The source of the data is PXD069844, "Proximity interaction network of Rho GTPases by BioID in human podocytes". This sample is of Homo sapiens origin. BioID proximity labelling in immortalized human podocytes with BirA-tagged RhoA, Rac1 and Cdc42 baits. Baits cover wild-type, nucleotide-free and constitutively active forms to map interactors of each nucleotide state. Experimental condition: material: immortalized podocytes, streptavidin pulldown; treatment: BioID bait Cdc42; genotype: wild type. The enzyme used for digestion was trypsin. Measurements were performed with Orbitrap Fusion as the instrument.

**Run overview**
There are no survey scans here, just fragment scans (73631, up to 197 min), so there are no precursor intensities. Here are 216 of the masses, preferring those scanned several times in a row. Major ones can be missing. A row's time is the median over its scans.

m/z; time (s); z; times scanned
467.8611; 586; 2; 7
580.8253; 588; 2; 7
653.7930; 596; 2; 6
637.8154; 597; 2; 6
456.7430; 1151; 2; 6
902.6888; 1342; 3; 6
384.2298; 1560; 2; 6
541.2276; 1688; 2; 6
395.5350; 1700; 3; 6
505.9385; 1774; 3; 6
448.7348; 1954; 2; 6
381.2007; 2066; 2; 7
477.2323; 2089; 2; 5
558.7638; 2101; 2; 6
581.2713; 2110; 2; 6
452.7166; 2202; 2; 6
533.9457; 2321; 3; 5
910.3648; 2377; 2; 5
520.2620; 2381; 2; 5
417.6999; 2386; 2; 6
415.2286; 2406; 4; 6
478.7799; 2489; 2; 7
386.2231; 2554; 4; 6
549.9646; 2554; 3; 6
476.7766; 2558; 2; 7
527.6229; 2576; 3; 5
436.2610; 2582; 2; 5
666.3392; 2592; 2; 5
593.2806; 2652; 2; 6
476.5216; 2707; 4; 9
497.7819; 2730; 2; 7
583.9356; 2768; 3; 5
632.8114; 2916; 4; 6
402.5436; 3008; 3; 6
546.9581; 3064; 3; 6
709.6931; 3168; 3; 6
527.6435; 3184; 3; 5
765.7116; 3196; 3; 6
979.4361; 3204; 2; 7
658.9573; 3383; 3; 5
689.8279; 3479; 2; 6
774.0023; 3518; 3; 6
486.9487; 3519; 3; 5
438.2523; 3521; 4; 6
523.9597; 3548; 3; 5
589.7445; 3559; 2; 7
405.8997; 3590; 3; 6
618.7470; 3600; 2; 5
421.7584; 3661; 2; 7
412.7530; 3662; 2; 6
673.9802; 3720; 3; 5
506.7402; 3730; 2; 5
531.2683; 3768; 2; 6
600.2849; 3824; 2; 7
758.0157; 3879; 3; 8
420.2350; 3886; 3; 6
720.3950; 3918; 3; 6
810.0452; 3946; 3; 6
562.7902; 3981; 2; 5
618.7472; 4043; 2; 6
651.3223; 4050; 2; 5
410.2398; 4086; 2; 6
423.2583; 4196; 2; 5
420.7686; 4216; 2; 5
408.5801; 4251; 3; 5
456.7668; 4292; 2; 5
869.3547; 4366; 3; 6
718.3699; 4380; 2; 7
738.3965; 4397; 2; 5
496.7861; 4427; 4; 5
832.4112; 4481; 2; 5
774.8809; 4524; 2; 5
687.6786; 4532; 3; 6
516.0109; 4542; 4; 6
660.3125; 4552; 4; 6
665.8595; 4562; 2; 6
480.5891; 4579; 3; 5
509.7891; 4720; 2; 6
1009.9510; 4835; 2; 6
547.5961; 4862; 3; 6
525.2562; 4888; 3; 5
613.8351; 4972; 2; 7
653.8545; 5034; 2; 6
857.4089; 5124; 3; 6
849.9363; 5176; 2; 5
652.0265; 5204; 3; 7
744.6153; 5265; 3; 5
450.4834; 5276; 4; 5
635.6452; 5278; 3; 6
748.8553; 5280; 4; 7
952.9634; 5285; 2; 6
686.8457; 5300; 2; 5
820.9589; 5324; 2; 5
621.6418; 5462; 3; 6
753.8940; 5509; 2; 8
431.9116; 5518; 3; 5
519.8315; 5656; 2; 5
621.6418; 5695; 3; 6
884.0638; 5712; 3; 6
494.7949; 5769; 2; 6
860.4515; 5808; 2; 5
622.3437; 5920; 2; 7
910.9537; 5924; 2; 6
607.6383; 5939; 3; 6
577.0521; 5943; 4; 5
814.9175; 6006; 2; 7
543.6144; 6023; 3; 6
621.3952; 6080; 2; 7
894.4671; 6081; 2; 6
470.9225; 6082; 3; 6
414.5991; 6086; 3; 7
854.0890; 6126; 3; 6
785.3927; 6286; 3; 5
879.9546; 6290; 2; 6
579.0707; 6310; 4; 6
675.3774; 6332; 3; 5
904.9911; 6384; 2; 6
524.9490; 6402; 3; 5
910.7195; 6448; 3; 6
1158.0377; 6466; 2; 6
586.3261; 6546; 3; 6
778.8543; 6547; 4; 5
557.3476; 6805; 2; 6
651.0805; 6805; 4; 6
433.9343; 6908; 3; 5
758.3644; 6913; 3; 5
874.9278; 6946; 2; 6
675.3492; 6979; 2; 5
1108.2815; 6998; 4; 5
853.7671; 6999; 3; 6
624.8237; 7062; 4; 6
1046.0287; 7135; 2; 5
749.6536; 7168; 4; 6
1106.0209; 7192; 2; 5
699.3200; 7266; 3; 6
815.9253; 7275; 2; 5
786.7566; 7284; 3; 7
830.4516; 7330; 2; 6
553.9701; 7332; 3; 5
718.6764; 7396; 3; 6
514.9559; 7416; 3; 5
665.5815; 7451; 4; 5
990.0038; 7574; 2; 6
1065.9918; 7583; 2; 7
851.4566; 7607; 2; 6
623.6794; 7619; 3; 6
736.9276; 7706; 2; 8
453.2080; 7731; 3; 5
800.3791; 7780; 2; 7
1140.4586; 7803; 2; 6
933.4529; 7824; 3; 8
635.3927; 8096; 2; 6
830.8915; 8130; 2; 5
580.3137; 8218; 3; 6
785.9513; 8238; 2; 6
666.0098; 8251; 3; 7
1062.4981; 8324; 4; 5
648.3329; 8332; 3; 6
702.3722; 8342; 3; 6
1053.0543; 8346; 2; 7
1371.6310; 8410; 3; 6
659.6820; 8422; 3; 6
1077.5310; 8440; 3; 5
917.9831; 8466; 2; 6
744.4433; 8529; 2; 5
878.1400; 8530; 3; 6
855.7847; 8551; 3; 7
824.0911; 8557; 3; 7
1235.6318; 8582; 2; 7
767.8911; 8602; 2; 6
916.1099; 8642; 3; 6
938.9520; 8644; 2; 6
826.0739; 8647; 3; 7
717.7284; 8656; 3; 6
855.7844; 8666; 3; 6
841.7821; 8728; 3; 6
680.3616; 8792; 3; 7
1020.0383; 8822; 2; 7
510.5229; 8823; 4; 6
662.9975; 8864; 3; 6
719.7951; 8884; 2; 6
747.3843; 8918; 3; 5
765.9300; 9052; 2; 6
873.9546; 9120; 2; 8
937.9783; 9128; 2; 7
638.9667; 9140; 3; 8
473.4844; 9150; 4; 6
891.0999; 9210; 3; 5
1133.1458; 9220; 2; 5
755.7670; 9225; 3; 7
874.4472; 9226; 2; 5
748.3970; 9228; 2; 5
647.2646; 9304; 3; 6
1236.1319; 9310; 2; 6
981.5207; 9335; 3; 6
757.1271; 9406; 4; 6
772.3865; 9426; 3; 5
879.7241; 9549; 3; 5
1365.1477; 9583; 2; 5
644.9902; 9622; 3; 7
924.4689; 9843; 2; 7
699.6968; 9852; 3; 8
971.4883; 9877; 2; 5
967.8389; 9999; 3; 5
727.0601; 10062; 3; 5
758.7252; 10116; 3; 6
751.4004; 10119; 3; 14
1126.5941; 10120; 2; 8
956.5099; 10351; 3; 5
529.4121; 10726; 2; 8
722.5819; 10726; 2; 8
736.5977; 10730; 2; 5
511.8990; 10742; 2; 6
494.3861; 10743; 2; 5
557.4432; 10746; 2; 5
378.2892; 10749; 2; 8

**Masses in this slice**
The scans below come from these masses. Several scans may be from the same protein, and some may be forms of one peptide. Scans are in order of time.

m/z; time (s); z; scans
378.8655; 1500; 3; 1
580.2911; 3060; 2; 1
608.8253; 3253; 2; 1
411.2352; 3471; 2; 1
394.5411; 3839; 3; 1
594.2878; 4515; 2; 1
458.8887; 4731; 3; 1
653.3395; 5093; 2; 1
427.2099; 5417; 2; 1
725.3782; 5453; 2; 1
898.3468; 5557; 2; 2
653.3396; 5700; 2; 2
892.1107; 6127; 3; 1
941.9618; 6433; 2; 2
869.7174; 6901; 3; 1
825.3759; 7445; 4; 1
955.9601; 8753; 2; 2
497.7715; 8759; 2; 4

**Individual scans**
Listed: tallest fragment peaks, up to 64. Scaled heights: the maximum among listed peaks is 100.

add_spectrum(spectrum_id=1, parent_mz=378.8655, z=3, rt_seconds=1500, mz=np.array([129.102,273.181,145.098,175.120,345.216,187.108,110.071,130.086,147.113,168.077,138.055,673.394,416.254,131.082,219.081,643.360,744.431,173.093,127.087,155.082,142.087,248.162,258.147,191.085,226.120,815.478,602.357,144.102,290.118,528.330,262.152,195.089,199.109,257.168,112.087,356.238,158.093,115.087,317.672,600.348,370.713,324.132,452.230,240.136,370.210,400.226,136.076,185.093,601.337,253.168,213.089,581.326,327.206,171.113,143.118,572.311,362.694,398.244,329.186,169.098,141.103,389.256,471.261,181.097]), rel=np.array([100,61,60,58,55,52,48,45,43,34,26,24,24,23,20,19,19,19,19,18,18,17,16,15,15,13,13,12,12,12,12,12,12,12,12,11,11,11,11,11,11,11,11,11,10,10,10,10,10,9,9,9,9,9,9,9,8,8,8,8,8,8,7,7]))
What each peak is:
| m/z | ion |
|---|---|
| 129.102 | y1-H2O |
| 145.098 | a2 |
| 345.216 | y3 |
| 130.086 | y1-NH3 |
| 147.113 | y1 |
| 673.394 | y6 |
| 416.254 | y4 |
| 744.431 | y7 |
| 173.093 | b2 |
| 155.082 | b2-H2O |
| 248.162 | y2 |
| 602.357 | y5 |
| 290.118 | int(AM(+15.99)A) |
| 400.226 | int(AAAK(+58.01)) |
| 327.206 | y3-H2O |
| 398.244 | y4-H2O |
| 329.186 | int(AAK(+58.01)) |
Sequence: TAM(+15.99)AAAK(+58.01)APTK, more likely than not
Source protein: Large ribosomal subunit protein eL24 (RPL24, P83731), if the peptide is right

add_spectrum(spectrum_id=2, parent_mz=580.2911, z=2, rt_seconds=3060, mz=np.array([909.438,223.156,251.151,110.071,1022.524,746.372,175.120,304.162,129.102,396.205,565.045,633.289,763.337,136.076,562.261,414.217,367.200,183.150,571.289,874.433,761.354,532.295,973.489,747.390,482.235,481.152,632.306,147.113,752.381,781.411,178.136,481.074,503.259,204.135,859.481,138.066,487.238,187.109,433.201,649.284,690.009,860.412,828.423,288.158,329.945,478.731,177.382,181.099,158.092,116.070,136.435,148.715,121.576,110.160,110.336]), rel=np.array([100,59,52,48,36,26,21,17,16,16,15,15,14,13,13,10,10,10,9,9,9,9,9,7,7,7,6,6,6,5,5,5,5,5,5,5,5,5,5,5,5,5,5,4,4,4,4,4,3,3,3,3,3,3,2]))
What each peak is:
| m/z | ion |
|---|---|
| 909.438 | y7 |
| 223.156 | a2 |
| 251.151 | b2 |
| 110.071 | Imm-H |
| 1022.524 | y8 |
| 746.372 | y6 |
| 175.120 | y1 |
| 304.162 | y2 |
| 396.205 | b3-H2O |
| 633.289 | y5 |
| 136.076 | Imm-Y |
| 414.217 | b3 |
| 571.289 | prec-H2O++ |
| 433.201 | y3 |
| 158.092 | y1-NH3 |
Sequence: HLYLAEEER, almost certain
Source protein: Thyroid transcription factor 1-associated protein 26 (CCDC59, Q9P031)

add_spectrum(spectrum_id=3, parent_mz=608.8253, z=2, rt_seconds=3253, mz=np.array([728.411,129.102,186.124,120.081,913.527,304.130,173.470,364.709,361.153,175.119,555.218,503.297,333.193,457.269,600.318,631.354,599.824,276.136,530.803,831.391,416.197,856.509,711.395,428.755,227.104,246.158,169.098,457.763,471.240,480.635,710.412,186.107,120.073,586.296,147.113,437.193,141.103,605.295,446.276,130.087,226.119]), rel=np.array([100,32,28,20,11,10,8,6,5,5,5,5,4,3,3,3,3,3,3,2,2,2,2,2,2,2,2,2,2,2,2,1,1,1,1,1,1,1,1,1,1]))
What each peak is:
| m/z | ion |
|---|---|
| 728.411 | y7 |
| 186.124 | int(GK) |
| 120.081 | Imm-F |
| 913.527 | y9 |
| 304.130 | b3 |
| 364.709 | y7++ |
| 361.153 | b4 |
| 175.119 | y1 |
| 503.297 | y5 |
| 333.193 | int(FGK) |
| 457.269 | y9++ |
| 600.318 | prec-NH3++ |
| 631.354 | y6 |
| 599.824 | prec-H2O++ |
| 276.136 | a3 |
| 530.803 | y10++ |
| 856.509 | y8 |
| 711.395 | y7-NH3 |
| 428.755 | y8++ |
| 246.158 | y2 |
| 471.240 | b5-H2O |
| 586.296 | b6 |
| 446.276 | y4 |
| 226.119 | int(PQ) |
Sequence: (+27.99)-GAFGKPQGTVAR, highly likely
Source protein: Large ribosomal subunit protein uL16 (RPL10, P27635) (or a close relative)

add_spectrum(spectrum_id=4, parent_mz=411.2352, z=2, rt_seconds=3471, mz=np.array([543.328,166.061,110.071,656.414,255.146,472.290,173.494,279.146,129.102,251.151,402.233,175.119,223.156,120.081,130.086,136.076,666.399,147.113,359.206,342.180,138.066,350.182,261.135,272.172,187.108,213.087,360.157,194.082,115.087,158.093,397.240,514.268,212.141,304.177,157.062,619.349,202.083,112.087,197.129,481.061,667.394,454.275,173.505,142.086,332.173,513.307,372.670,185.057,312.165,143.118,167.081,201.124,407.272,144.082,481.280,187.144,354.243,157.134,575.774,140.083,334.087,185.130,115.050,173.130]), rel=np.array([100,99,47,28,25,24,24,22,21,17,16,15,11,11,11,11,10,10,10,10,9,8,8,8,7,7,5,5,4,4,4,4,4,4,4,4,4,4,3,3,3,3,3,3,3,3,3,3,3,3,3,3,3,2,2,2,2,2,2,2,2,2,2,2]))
What each peak is:
| m/z | ion |
|---|---|
| 543.328 | y5 |
| 166.061 | b1 |
| 110.071 | Imm-H |
| 656.414 | y6 |
| 255.146 | y2-NH3 |
| 472.290 | y4 |
| 279.146 | b2 |
| 251.151 | a2 |
| 402.233 | prec-H2O++ |
| 175.119 | y1 |
| 359.206 | y3 |
| 342.180 | y3-NH3 |
| 138.066 | a1 |
| 350.182 | b3 |
| 261.135 | b2-H2O |
| 272.172 | y2 |
| 158.093 | y1-NH3 |
| 112.087 | Imm-R-NH3 |
| 454.275 | y4-H2O |
| 332.173 | b3-H2O |
| 201.124 | int(LS) |
| 157.134 | int(IA-CO) |
| 185.130 | int(IA) |
| 173.130 | int(LS-CO) |
Sequence: (+27.99)-HIALSPR, highly likely
Source protein: DNA-directed RNA polymerase I subunit RPA43 (POLR1F, Q3B726) (or a close relative)

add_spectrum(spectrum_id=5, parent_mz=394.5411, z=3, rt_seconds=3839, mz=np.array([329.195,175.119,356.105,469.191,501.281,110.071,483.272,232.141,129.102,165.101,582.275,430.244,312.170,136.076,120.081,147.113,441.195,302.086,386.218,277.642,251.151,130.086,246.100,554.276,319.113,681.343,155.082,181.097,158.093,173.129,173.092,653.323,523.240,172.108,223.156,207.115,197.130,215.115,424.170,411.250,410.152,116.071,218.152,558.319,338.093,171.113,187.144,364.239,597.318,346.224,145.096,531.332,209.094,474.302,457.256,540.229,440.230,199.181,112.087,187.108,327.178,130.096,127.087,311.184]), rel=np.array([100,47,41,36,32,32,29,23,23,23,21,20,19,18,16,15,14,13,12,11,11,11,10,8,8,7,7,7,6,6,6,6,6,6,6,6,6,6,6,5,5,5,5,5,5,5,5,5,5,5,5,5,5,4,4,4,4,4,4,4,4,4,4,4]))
What each peak is:
| m/z | ion |
|---|---|
| 329.195 | y3 |
| 175.119 | y1 |
| 356.105 | b3 |
| 469.191 | b4 |
| 501.281 | y5 |
| 110.071 | Imm-H |
| 483.272 | y5-H2O |
| 232.141 | y2 |
| 165.101 | y3++ |
| 582.275 | b5 |
| 430.244 | y4 |
| 312.170 | y3-NH3 |
| 441.195 | a4 |
| 251.151 | int(HL) |
| 554.276 | a5 |
| 681.343 | b6 |
| 155.082 | int(PG) |
| 158.093 | y1-NH3 |
| 173.092 | int(AT) |
| 223.156 | int(HL-CO) |
| 207.115 | y4-NH3++ |
| 215.115 | y2-NH3 |
| 338.093 | b3-H2O |
| 171.113 | int(VA) |
| 364.239 | int(HLL) |
| 145.096 | int(AT-CO) |
| 112.087 | Imm-R-NH3 |
| 127.087 | int(PG-CO) |
| 311.184 | y3-H2O |
Sequence: GC(+58.01)HLLVATPGR, almost certain
Source protein: ATP-dependent RNA helicase DDX3X (DDX3X, O00571) (or a close relative)

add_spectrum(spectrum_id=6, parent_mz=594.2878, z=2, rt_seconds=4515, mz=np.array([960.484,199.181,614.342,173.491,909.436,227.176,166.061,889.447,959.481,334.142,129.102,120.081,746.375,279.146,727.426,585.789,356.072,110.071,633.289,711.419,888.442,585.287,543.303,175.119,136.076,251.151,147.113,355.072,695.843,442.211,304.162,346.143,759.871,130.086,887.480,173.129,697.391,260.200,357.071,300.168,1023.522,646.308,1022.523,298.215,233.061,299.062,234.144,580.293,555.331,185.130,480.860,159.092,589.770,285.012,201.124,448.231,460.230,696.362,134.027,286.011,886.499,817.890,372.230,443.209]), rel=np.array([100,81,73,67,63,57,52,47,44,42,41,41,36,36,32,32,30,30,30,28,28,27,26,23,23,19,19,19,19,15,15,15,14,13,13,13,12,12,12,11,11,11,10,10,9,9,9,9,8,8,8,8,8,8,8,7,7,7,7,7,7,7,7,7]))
Compared with scan 2, the neutral mass is about 27.99 Da heavier. Recurring here: scan 2's y1, y2, y5, y6, y7 and y8. Shifted by that mass: that scan's b2 to 279.146, b3 to 442.211.
What each peak is:
| m/z | ion |
|---|---|
| 909.436 | y7 |
| 166.061 | b1 |
| 746.375 | y6 |
| 279.146 | b2 |
| 585.789 | prec-H2O++ iso1 |
| 110.071 | Imm-H |
| 633.289 | y5 |
| 585.287 | prec-H2O++ |
| 175.119 | y1 |
| 136.076 | Imm-Y |
| 251.151 | a2 |
| 442.211 | b3 |
| 304.162 | y2 |
| 1023.522 | y8 iso1 |
| 1022.523 | y8 |
Sequence: (+27.99)-HLYLAEEER, more likely than not
Source protein: Thyroid transcription factor 1-associated protein 26 (CCDC59, Q9P031), if the peptide is right

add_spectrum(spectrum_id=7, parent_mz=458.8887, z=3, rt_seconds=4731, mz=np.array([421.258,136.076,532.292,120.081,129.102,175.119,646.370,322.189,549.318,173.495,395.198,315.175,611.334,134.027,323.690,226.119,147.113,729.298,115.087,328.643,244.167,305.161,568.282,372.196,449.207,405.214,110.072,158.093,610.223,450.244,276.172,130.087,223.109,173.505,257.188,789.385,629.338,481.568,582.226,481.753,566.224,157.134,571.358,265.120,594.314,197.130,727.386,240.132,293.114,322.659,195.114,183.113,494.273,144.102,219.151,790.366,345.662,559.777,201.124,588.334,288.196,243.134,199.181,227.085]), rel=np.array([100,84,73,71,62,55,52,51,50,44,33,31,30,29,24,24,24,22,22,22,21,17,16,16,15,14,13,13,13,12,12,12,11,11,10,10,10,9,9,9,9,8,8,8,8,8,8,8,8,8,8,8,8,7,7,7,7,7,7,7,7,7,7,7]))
What each peak is:
| m/z | ion |
|---|---|
| 421.258 | y3 |
| 136.076 | Imm-Y |
| 532.292 | y4-NH3 |
| 120.081 | Imm-F |
| 175.119 | y1 |
| 646.370 | y5 |
| 322.189 | y2 |
| 549.318 | y4 |
| 315.175 | y5-NH3++ |
| 323.690 | y5++ |
| 226.119 | int(PQ) |
| 729.298 | b5 |
| 305.161 | y2-NH3 |
| 568.282 | b4 |
| 405.214 | b3 |
| 158.093 | y1-NH3 |
| 276.172 | b2 |
| 629.338 | y5-NH3 |
| 582.226 | int(KEYC(+58.01)) |
| 265.120 | int(EY-CO) |
| 293.114 | int(EY) |
| 790.366 | y6-NH3 |
Sequence: FKEYC(+58.01)PQVFR, almost certain
Source protein: Phosphatidylinositol 5-phosphate 4-kinase type-2 gamma (PIP4K2C, Q8TBX8)

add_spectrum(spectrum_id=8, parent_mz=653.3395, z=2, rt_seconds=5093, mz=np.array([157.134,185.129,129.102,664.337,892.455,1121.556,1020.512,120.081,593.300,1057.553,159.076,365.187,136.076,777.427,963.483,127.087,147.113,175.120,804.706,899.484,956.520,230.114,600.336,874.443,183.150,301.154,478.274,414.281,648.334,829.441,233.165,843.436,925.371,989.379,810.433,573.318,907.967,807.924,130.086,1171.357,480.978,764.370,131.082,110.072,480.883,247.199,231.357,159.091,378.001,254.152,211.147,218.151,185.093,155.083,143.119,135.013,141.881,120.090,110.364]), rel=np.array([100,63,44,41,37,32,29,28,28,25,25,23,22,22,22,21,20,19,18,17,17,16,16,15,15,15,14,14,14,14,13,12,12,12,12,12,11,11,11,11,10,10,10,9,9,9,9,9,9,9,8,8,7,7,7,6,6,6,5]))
What each peak is:
| m/z | ion |
|---|---|
| 157.134 | a2 |
| 185.129 | b2 |
| 129.102 | y1-H2O |
| 664.337 | y6 |
| 892.455 | y8 |
| 1121.556 | y11 |
| 1020.512 | y10 |
| 593.300 | y5 |
| 1057.553 | y11-CH4SO |
| 159.076 | int(TG) |
| 365.187 | y3 |
| 777.427 | y7 |
| 963.483 | y9 |
| 147.113 | y1 |
| 899.484 | y9-CH4SO |
| 230.114 | int(TGA) |
| 600.336 | y6-CH4SO |
| 874.443 | y8-H2O |
| 478.274 | y4 |
| 130.086 | y1-NH3 |
| 131.082 | int(TG-CO) |
| 218.151 | y2 |
Sequence: AITGAS(+27.99)LADIM(+15.99)AK, highly likely
Source protein: Large ribosomal subunit protein eL24 (RPL24, P83731)

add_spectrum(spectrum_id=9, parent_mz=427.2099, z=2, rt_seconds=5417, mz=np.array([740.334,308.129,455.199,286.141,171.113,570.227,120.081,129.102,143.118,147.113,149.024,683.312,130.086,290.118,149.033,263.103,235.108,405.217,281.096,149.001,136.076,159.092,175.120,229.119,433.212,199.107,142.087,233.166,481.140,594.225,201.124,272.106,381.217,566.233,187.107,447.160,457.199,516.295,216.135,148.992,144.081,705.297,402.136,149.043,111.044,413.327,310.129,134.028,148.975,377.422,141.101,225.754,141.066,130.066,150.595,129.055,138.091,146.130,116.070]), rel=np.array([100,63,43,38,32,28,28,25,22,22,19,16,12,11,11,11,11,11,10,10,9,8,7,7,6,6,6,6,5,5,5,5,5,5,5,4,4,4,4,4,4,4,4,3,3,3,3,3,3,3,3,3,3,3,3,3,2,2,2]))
What each peak is:
| m/z | ion |
|---|---|
| 740.334 | y6 |
| 308.129 | y2 |
| 455.199 | y3 |
| 286.141 | int(GLD) |
| 171.113 | b2 |
| 570.227 | y4 |
| 120.081 | Imm-F |
| 129.102 | y1-H2O |
| 143.118 | a2 |
| 147.113 | y1 |
| 683.312 | y5 |
| 130.086 | y1-NH3 |
| 290.118 | y2-H2O |
| 263.103 | int(DF) |
| 235.108 | int(DF-CO) |
| 229.119 | int(LD) |
| 433.212 | int(GLDF) |
| 201.124 | int(LD-CO) |
| 381.217 | b4-H2O |
Sequence: IGLDFC(+58.01)K, almost certain
Source protein: ATP-dependent RNA helicase DDX3X (DDX3X, O00571) (or a close relative)

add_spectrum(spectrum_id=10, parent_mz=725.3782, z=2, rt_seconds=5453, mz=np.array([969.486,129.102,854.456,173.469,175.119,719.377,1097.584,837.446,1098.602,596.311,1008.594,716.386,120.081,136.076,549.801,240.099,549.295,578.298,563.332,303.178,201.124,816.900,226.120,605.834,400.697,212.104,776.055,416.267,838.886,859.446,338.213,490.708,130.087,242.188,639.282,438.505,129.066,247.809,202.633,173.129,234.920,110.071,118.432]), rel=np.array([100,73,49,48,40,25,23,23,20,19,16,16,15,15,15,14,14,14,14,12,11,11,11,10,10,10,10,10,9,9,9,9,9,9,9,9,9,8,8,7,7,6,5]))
What each peak is:
| m/z | ion |
|---|---|
| 969.486 | y7 |
| 854.456 | y6 |
| 175.119 | y1 |
| 1097.584 | y8 |
| 596.311 | b5 |
| 716.386 | prec-H2O++ |
| 120.081 | Imm-F |
| 136.076 | Imm-Y |
| 549.801 | y8++ iso1 |
| 240.099 | b2 |
| 549.295 | y8++ |
| 578.298 | b5-H2O |
| 563.332 | y4 |
| 303.178 | y2 |
| 605.834 | y9++ |
| 212.104 | a2 |
| 416.267 | y3 |
| 242.188 | int(LK) |
Sequence: (-17.03)-QQLKDQYFLQR, almost certain
Source protein: Serine/threonine-protein kinase 10 (STK10, O94804)

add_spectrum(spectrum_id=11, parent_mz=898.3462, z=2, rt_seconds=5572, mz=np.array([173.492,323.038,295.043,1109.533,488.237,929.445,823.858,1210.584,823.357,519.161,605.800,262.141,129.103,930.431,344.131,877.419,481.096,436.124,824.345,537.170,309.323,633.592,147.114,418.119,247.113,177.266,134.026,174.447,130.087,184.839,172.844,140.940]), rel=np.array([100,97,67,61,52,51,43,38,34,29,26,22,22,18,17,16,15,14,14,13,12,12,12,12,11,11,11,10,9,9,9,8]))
What each peak is: none made
Sequence: no reliable match

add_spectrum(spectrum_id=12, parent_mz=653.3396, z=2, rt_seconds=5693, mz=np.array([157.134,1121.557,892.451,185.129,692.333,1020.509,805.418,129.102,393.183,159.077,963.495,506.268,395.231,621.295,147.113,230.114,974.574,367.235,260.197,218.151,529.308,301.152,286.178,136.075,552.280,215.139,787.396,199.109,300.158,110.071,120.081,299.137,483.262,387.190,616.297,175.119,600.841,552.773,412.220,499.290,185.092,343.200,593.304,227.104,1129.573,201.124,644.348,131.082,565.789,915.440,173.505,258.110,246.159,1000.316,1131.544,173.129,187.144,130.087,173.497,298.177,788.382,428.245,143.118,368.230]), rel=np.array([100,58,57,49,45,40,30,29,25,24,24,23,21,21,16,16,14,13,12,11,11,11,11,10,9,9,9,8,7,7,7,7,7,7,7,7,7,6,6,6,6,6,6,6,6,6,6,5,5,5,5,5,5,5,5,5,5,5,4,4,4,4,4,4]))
What each peak is: none made
Sequence: unknown

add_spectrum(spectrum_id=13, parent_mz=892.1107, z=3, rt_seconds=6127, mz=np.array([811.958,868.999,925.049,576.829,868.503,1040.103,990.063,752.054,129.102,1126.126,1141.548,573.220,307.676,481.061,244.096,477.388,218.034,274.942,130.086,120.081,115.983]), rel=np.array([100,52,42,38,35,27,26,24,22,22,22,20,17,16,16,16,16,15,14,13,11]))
What each peak is:
| m/z | ion |
|---|---|
| 811.958 | y16++ |
| 868.999 | y17++ iso1 |
| 925.049 | y18++ |
| 576.829 | y11++ |
| 868.503 | y17++ |
| 1040.103 | y20++ |
| 1126.126 | y22++ |
| 1141.548 | b23-NH3++ |
| 244.096 | b3-H2O |
Sequence: SSSC(+58.01)GDTELLGQATLPVGSPSRPLSR isolated at M+1, about even
Source protein: Phospholipid transfer protein C2CD2L (C2CD2L, O14523), if the peptide is right

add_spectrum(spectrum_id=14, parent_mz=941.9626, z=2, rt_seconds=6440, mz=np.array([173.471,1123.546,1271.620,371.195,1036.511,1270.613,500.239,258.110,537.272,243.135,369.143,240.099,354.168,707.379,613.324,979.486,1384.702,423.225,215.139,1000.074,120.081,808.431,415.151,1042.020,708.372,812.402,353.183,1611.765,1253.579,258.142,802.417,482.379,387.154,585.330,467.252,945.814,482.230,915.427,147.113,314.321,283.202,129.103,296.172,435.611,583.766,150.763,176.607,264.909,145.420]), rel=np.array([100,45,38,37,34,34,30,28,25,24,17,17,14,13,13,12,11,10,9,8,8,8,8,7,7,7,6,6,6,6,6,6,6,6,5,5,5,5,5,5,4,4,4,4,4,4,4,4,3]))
What each peak is:
| m/z | ion |
|---|---|
| 1123.546 | y11 |
| 1271.620 | y12 iso1 |
| 371.195 | b3 |
| 1036.511 | y10 |
| 1270.613 | y12 |
| 500.239 | b4 |
| 258.110 | int(EQ) |
| 537.272 | y4 |
| 243.135 | b2 |
| 369.143 | int(EQE-H2O) |
| 240.099 | int(EQ-H2O) |
| 354.168 | b3-NH3 |
| 707.379 | y6 |
| 613.324 | b5 |
| 979.486 | y9 |
| 423.225 | y3 |
| 215.139 | a2 |
| 120.081 | Imm-F |
| 808.431 | y7 |
| 812.402 | y15-NH3++ |
| 353.183 | b3-H2O |
| 1253.579 | y12-NH3 |
| 258.142 | y2-H2O |
| 387.154 | int(EQE) |
| 585.330 | a5 |
| 482.230 | b4-H2O |
| 147.113 | y1 |
| 129.103 | y1-H2O |
Sequence: LEQELFSGGNTGINFEK, almost certain
Source protein: ATP-dependent RNA helicase DDX3X (DDX3X, O00571) (or a close relative)

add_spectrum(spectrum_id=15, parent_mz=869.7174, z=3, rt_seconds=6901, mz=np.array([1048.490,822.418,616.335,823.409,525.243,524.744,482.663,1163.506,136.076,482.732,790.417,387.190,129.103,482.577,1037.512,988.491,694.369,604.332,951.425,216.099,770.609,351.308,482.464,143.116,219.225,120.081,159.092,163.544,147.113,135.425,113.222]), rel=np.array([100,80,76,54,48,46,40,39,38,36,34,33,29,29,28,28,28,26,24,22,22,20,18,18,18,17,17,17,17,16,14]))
What each peak is:
| m/z | ion |
|---|---|
| 1048.490 | y8 |
| 822.418 | b6 |
| 525.243 | y8++ iso1 |
| 524.744 | y8++ |
| 1163.506 | y9 |
| 136.076 | Imm-Y |
| 790.417 | y6 |
| 387.190 | y3-NH3 |
| 129.103 | y1-H2O |
| 1037.512 | b8 |
| 604.332 | y5 |
| 951.425 | y7 |
| 216.099 | int(SQ) |
| 120.081 | Imm-F |
| 159.092 | Imm-W |
| 147.113 | y1 |
Sequence: FREFLESQEDYDPC(+58.01)WSLQEK, highly likely
Source protein: ADP-ribosylation factor GTPase-activating protein 1 (ARFGAP1, Q8N6T3)

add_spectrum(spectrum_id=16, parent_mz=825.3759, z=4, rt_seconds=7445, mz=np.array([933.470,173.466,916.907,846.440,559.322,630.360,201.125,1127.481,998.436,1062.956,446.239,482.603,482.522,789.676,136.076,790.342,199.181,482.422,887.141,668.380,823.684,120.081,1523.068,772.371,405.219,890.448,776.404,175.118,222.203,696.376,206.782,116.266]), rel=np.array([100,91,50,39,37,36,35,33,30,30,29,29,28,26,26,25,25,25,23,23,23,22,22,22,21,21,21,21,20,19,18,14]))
What each peak is:
| m/z | ion |
|---|---|
| 933.470 | y9 |
| 916.907 | b16++ |
| 846.440 | y8 |
| 559.322 | y5 |
| 630.360 | y6 |
| 201.125 | int(LS) |
| 998.436 | b17++ |
| 1062.956 | b18++ |
| 446.239 | y4 |
| 136.076 | Imm-Y |
| 120.081 | Imm-F |
| 175.118 | y1 |
Sequence: AKVDEFPLC(+58.01)GHM(+15.99)VSDEYEQLSSEALEAAR, highly likely
Source protein: Large ribosomal subunit protein uL16 (RPL10, P27635)

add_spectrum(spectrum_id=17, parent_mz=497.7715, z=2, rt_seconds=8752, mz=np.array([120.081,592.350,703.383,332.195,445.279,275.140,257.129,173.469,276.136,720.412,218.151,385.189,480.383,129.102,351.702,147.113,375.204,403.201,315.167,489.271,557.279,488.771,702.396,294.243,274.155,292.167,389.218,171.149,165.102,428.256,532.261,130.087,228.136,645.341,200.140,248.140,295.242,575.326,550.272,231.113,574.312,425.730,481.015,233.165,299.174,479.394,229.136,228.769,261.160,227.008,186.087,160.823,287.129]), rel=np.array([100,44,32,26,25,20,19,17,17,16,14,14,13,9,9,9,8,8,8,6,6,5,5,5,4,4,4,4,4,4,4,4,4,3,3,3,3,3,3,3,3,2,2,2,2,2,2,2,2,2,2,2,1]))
What each peak is:
| m/z | ion |
|---|---|
| 120.081 | Imm-F |
| 592.350 | y5 |
| 703.383 | y6-NH3 |
| 332.195 | y3 |
| 445.279 | y4 |
| 275.140 | b2 |
| 257.129 | b2-H2O |
| 276.136 | int(FQ) |
| 720.412 | y6 |
| 218.151 | y2 |
| 385.189 | b3-H2O |
| 129.102 | y1-H2O |
| 147.113 | y1 |
| 375.204 | a3 |
| 403.201 | b3 |
| 315.167 | y3-NH3 |
| 489.271 | prec-H2O++ iso1 |
| 488.771 | prec-H2O++ |
| 389.218 | int(QFL) |
| 428.256 | y4-NH3 |
| 532.261 | b4-H2O |
| 130.087 | y1-NH3 |
| 228.136 | int(LN) |
| 645.341 | b5-H2O |
| 200.140 | y2-H2O |
| 248.140 | int(FQ-CO) |
| 575.326 | y5-NH3 |
| 550.272 | b4 |
| 425.730 | y7-NH3++ |
| 233.165 | int(FL-CO) |
| 299.174 | int(LNA) |
| 261.160 | int(FL) |
| 186.087 | int(NA) |
Sequence: (+27.99)-VFQFLNAK, highly likely
Source protein: Large ribosomal subunit protein eL24 (RPL24, P83731)

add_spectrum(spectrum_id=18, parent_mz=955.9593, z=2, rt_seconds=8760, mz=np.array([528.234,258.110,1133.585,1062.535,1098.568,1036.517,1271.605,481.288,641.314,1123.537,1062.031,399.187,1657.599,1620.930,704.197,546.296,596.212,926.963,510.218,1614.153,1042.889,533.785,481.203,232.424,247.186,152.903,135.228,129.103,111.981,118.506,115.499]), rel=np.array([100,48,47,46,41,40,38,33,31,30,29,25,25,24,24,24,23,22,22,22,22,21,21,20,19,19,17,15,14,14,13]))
What each peak is:
| m/z | ion |
|---|---|
| 528.234 | b4 |
| 641.314 | b5 |
| 1123.537 | y11 |
| 399.187 | b3 |
| 510.218 | b4-H2O |
| 129.103 | y1-H2O |
Sequence: (+27.99)-LEQELFSGGNTGINFEK, about even
Source protein: ATP-dependent RNA helicase DDX3X (DDX3X, O00571) (or a close relative), if the peptide is right

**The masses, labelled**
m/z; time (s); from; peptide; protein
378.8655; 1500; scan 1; TAM(+15.99)AAAK(+58.01)APTK (uncertain); RPL24, if the peptide is right
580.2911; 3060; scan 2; HLYLAEEER; CCDC59
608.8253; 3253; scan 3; (+27.99)-GAFGKPQGTVAR; RPL10 (or a close relative)
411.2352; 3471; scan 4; (+27.99)-HIALSPR; POLR1F (or a close relative)
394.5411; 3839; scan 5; GC(+58.01)HLLVATPGR; DDX3X (or a close relative)
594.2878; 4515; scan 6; (+27.99)-HLYLAEEER (uncertain); CCDC59, if the peptide is right
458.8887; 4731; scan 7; FKEYC(+58.01)PQVFR; PIP4K2C
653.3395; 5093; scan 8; AITGAS(+27.99)LADIM(+15.99)AK; RPL24
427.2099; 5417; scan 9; IGLDFC(+58.01)K; DDX3X (or a close relative)
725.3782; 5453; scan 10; (-17.03)-QQLKDQYFLQR; STK10
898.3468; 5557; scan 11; no label; -
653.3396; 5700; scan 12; no label; -
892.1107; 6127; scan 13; SSSC(+58.01)GDTELLGQATLPVGSPSRPLSR isolated at M+1 (uncertain); C2CD2L, if the peptide is right
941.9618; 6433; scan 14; LEQELFSGGNTGINFEK; DDX3X (or a close relative)
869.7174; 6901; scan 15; FREFLESQEDYDPC(+58.01)WSLQEK; ARFGAP1
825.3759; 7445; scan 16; AKVDEFPLC(+58.01)GHM(+15.99)VSDEYEQLSSEALEAAR; RPL10
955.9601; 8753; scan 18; (+27.99)-LEQELFSGGNTGINFEK (only a guess); DDX3X (or a close relative), if the peptide is right
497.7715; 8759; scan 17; (+27.99)-VFQFLNAK; RPL24

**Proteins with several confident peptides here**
- Scans 3 and 16: 2 peptides of Large ribosomal subunit protein uL16 (RPL10, P27635). These scans cover residues 41-69 and 117-128 of its 214 residues. 1 of the peptides could also come from a close relative.
- Scans 5, 9 and 14: 3 peptides of ATP-dependent RNA helicase DDX3X (DDX3X, O00571). These scans cover residues 146-162, 316-326 and 336-342 of its 662 residues. Each could also come from a close relative. Scan 18 may belong here too.
- Scans 8 and 17: 2 peptides of Large ribosomal subunit protein eL24 (RPL24, P83731). These scans cover residues 28-35 and 81-93 of its 157 residues. Scan 1 may belong here too.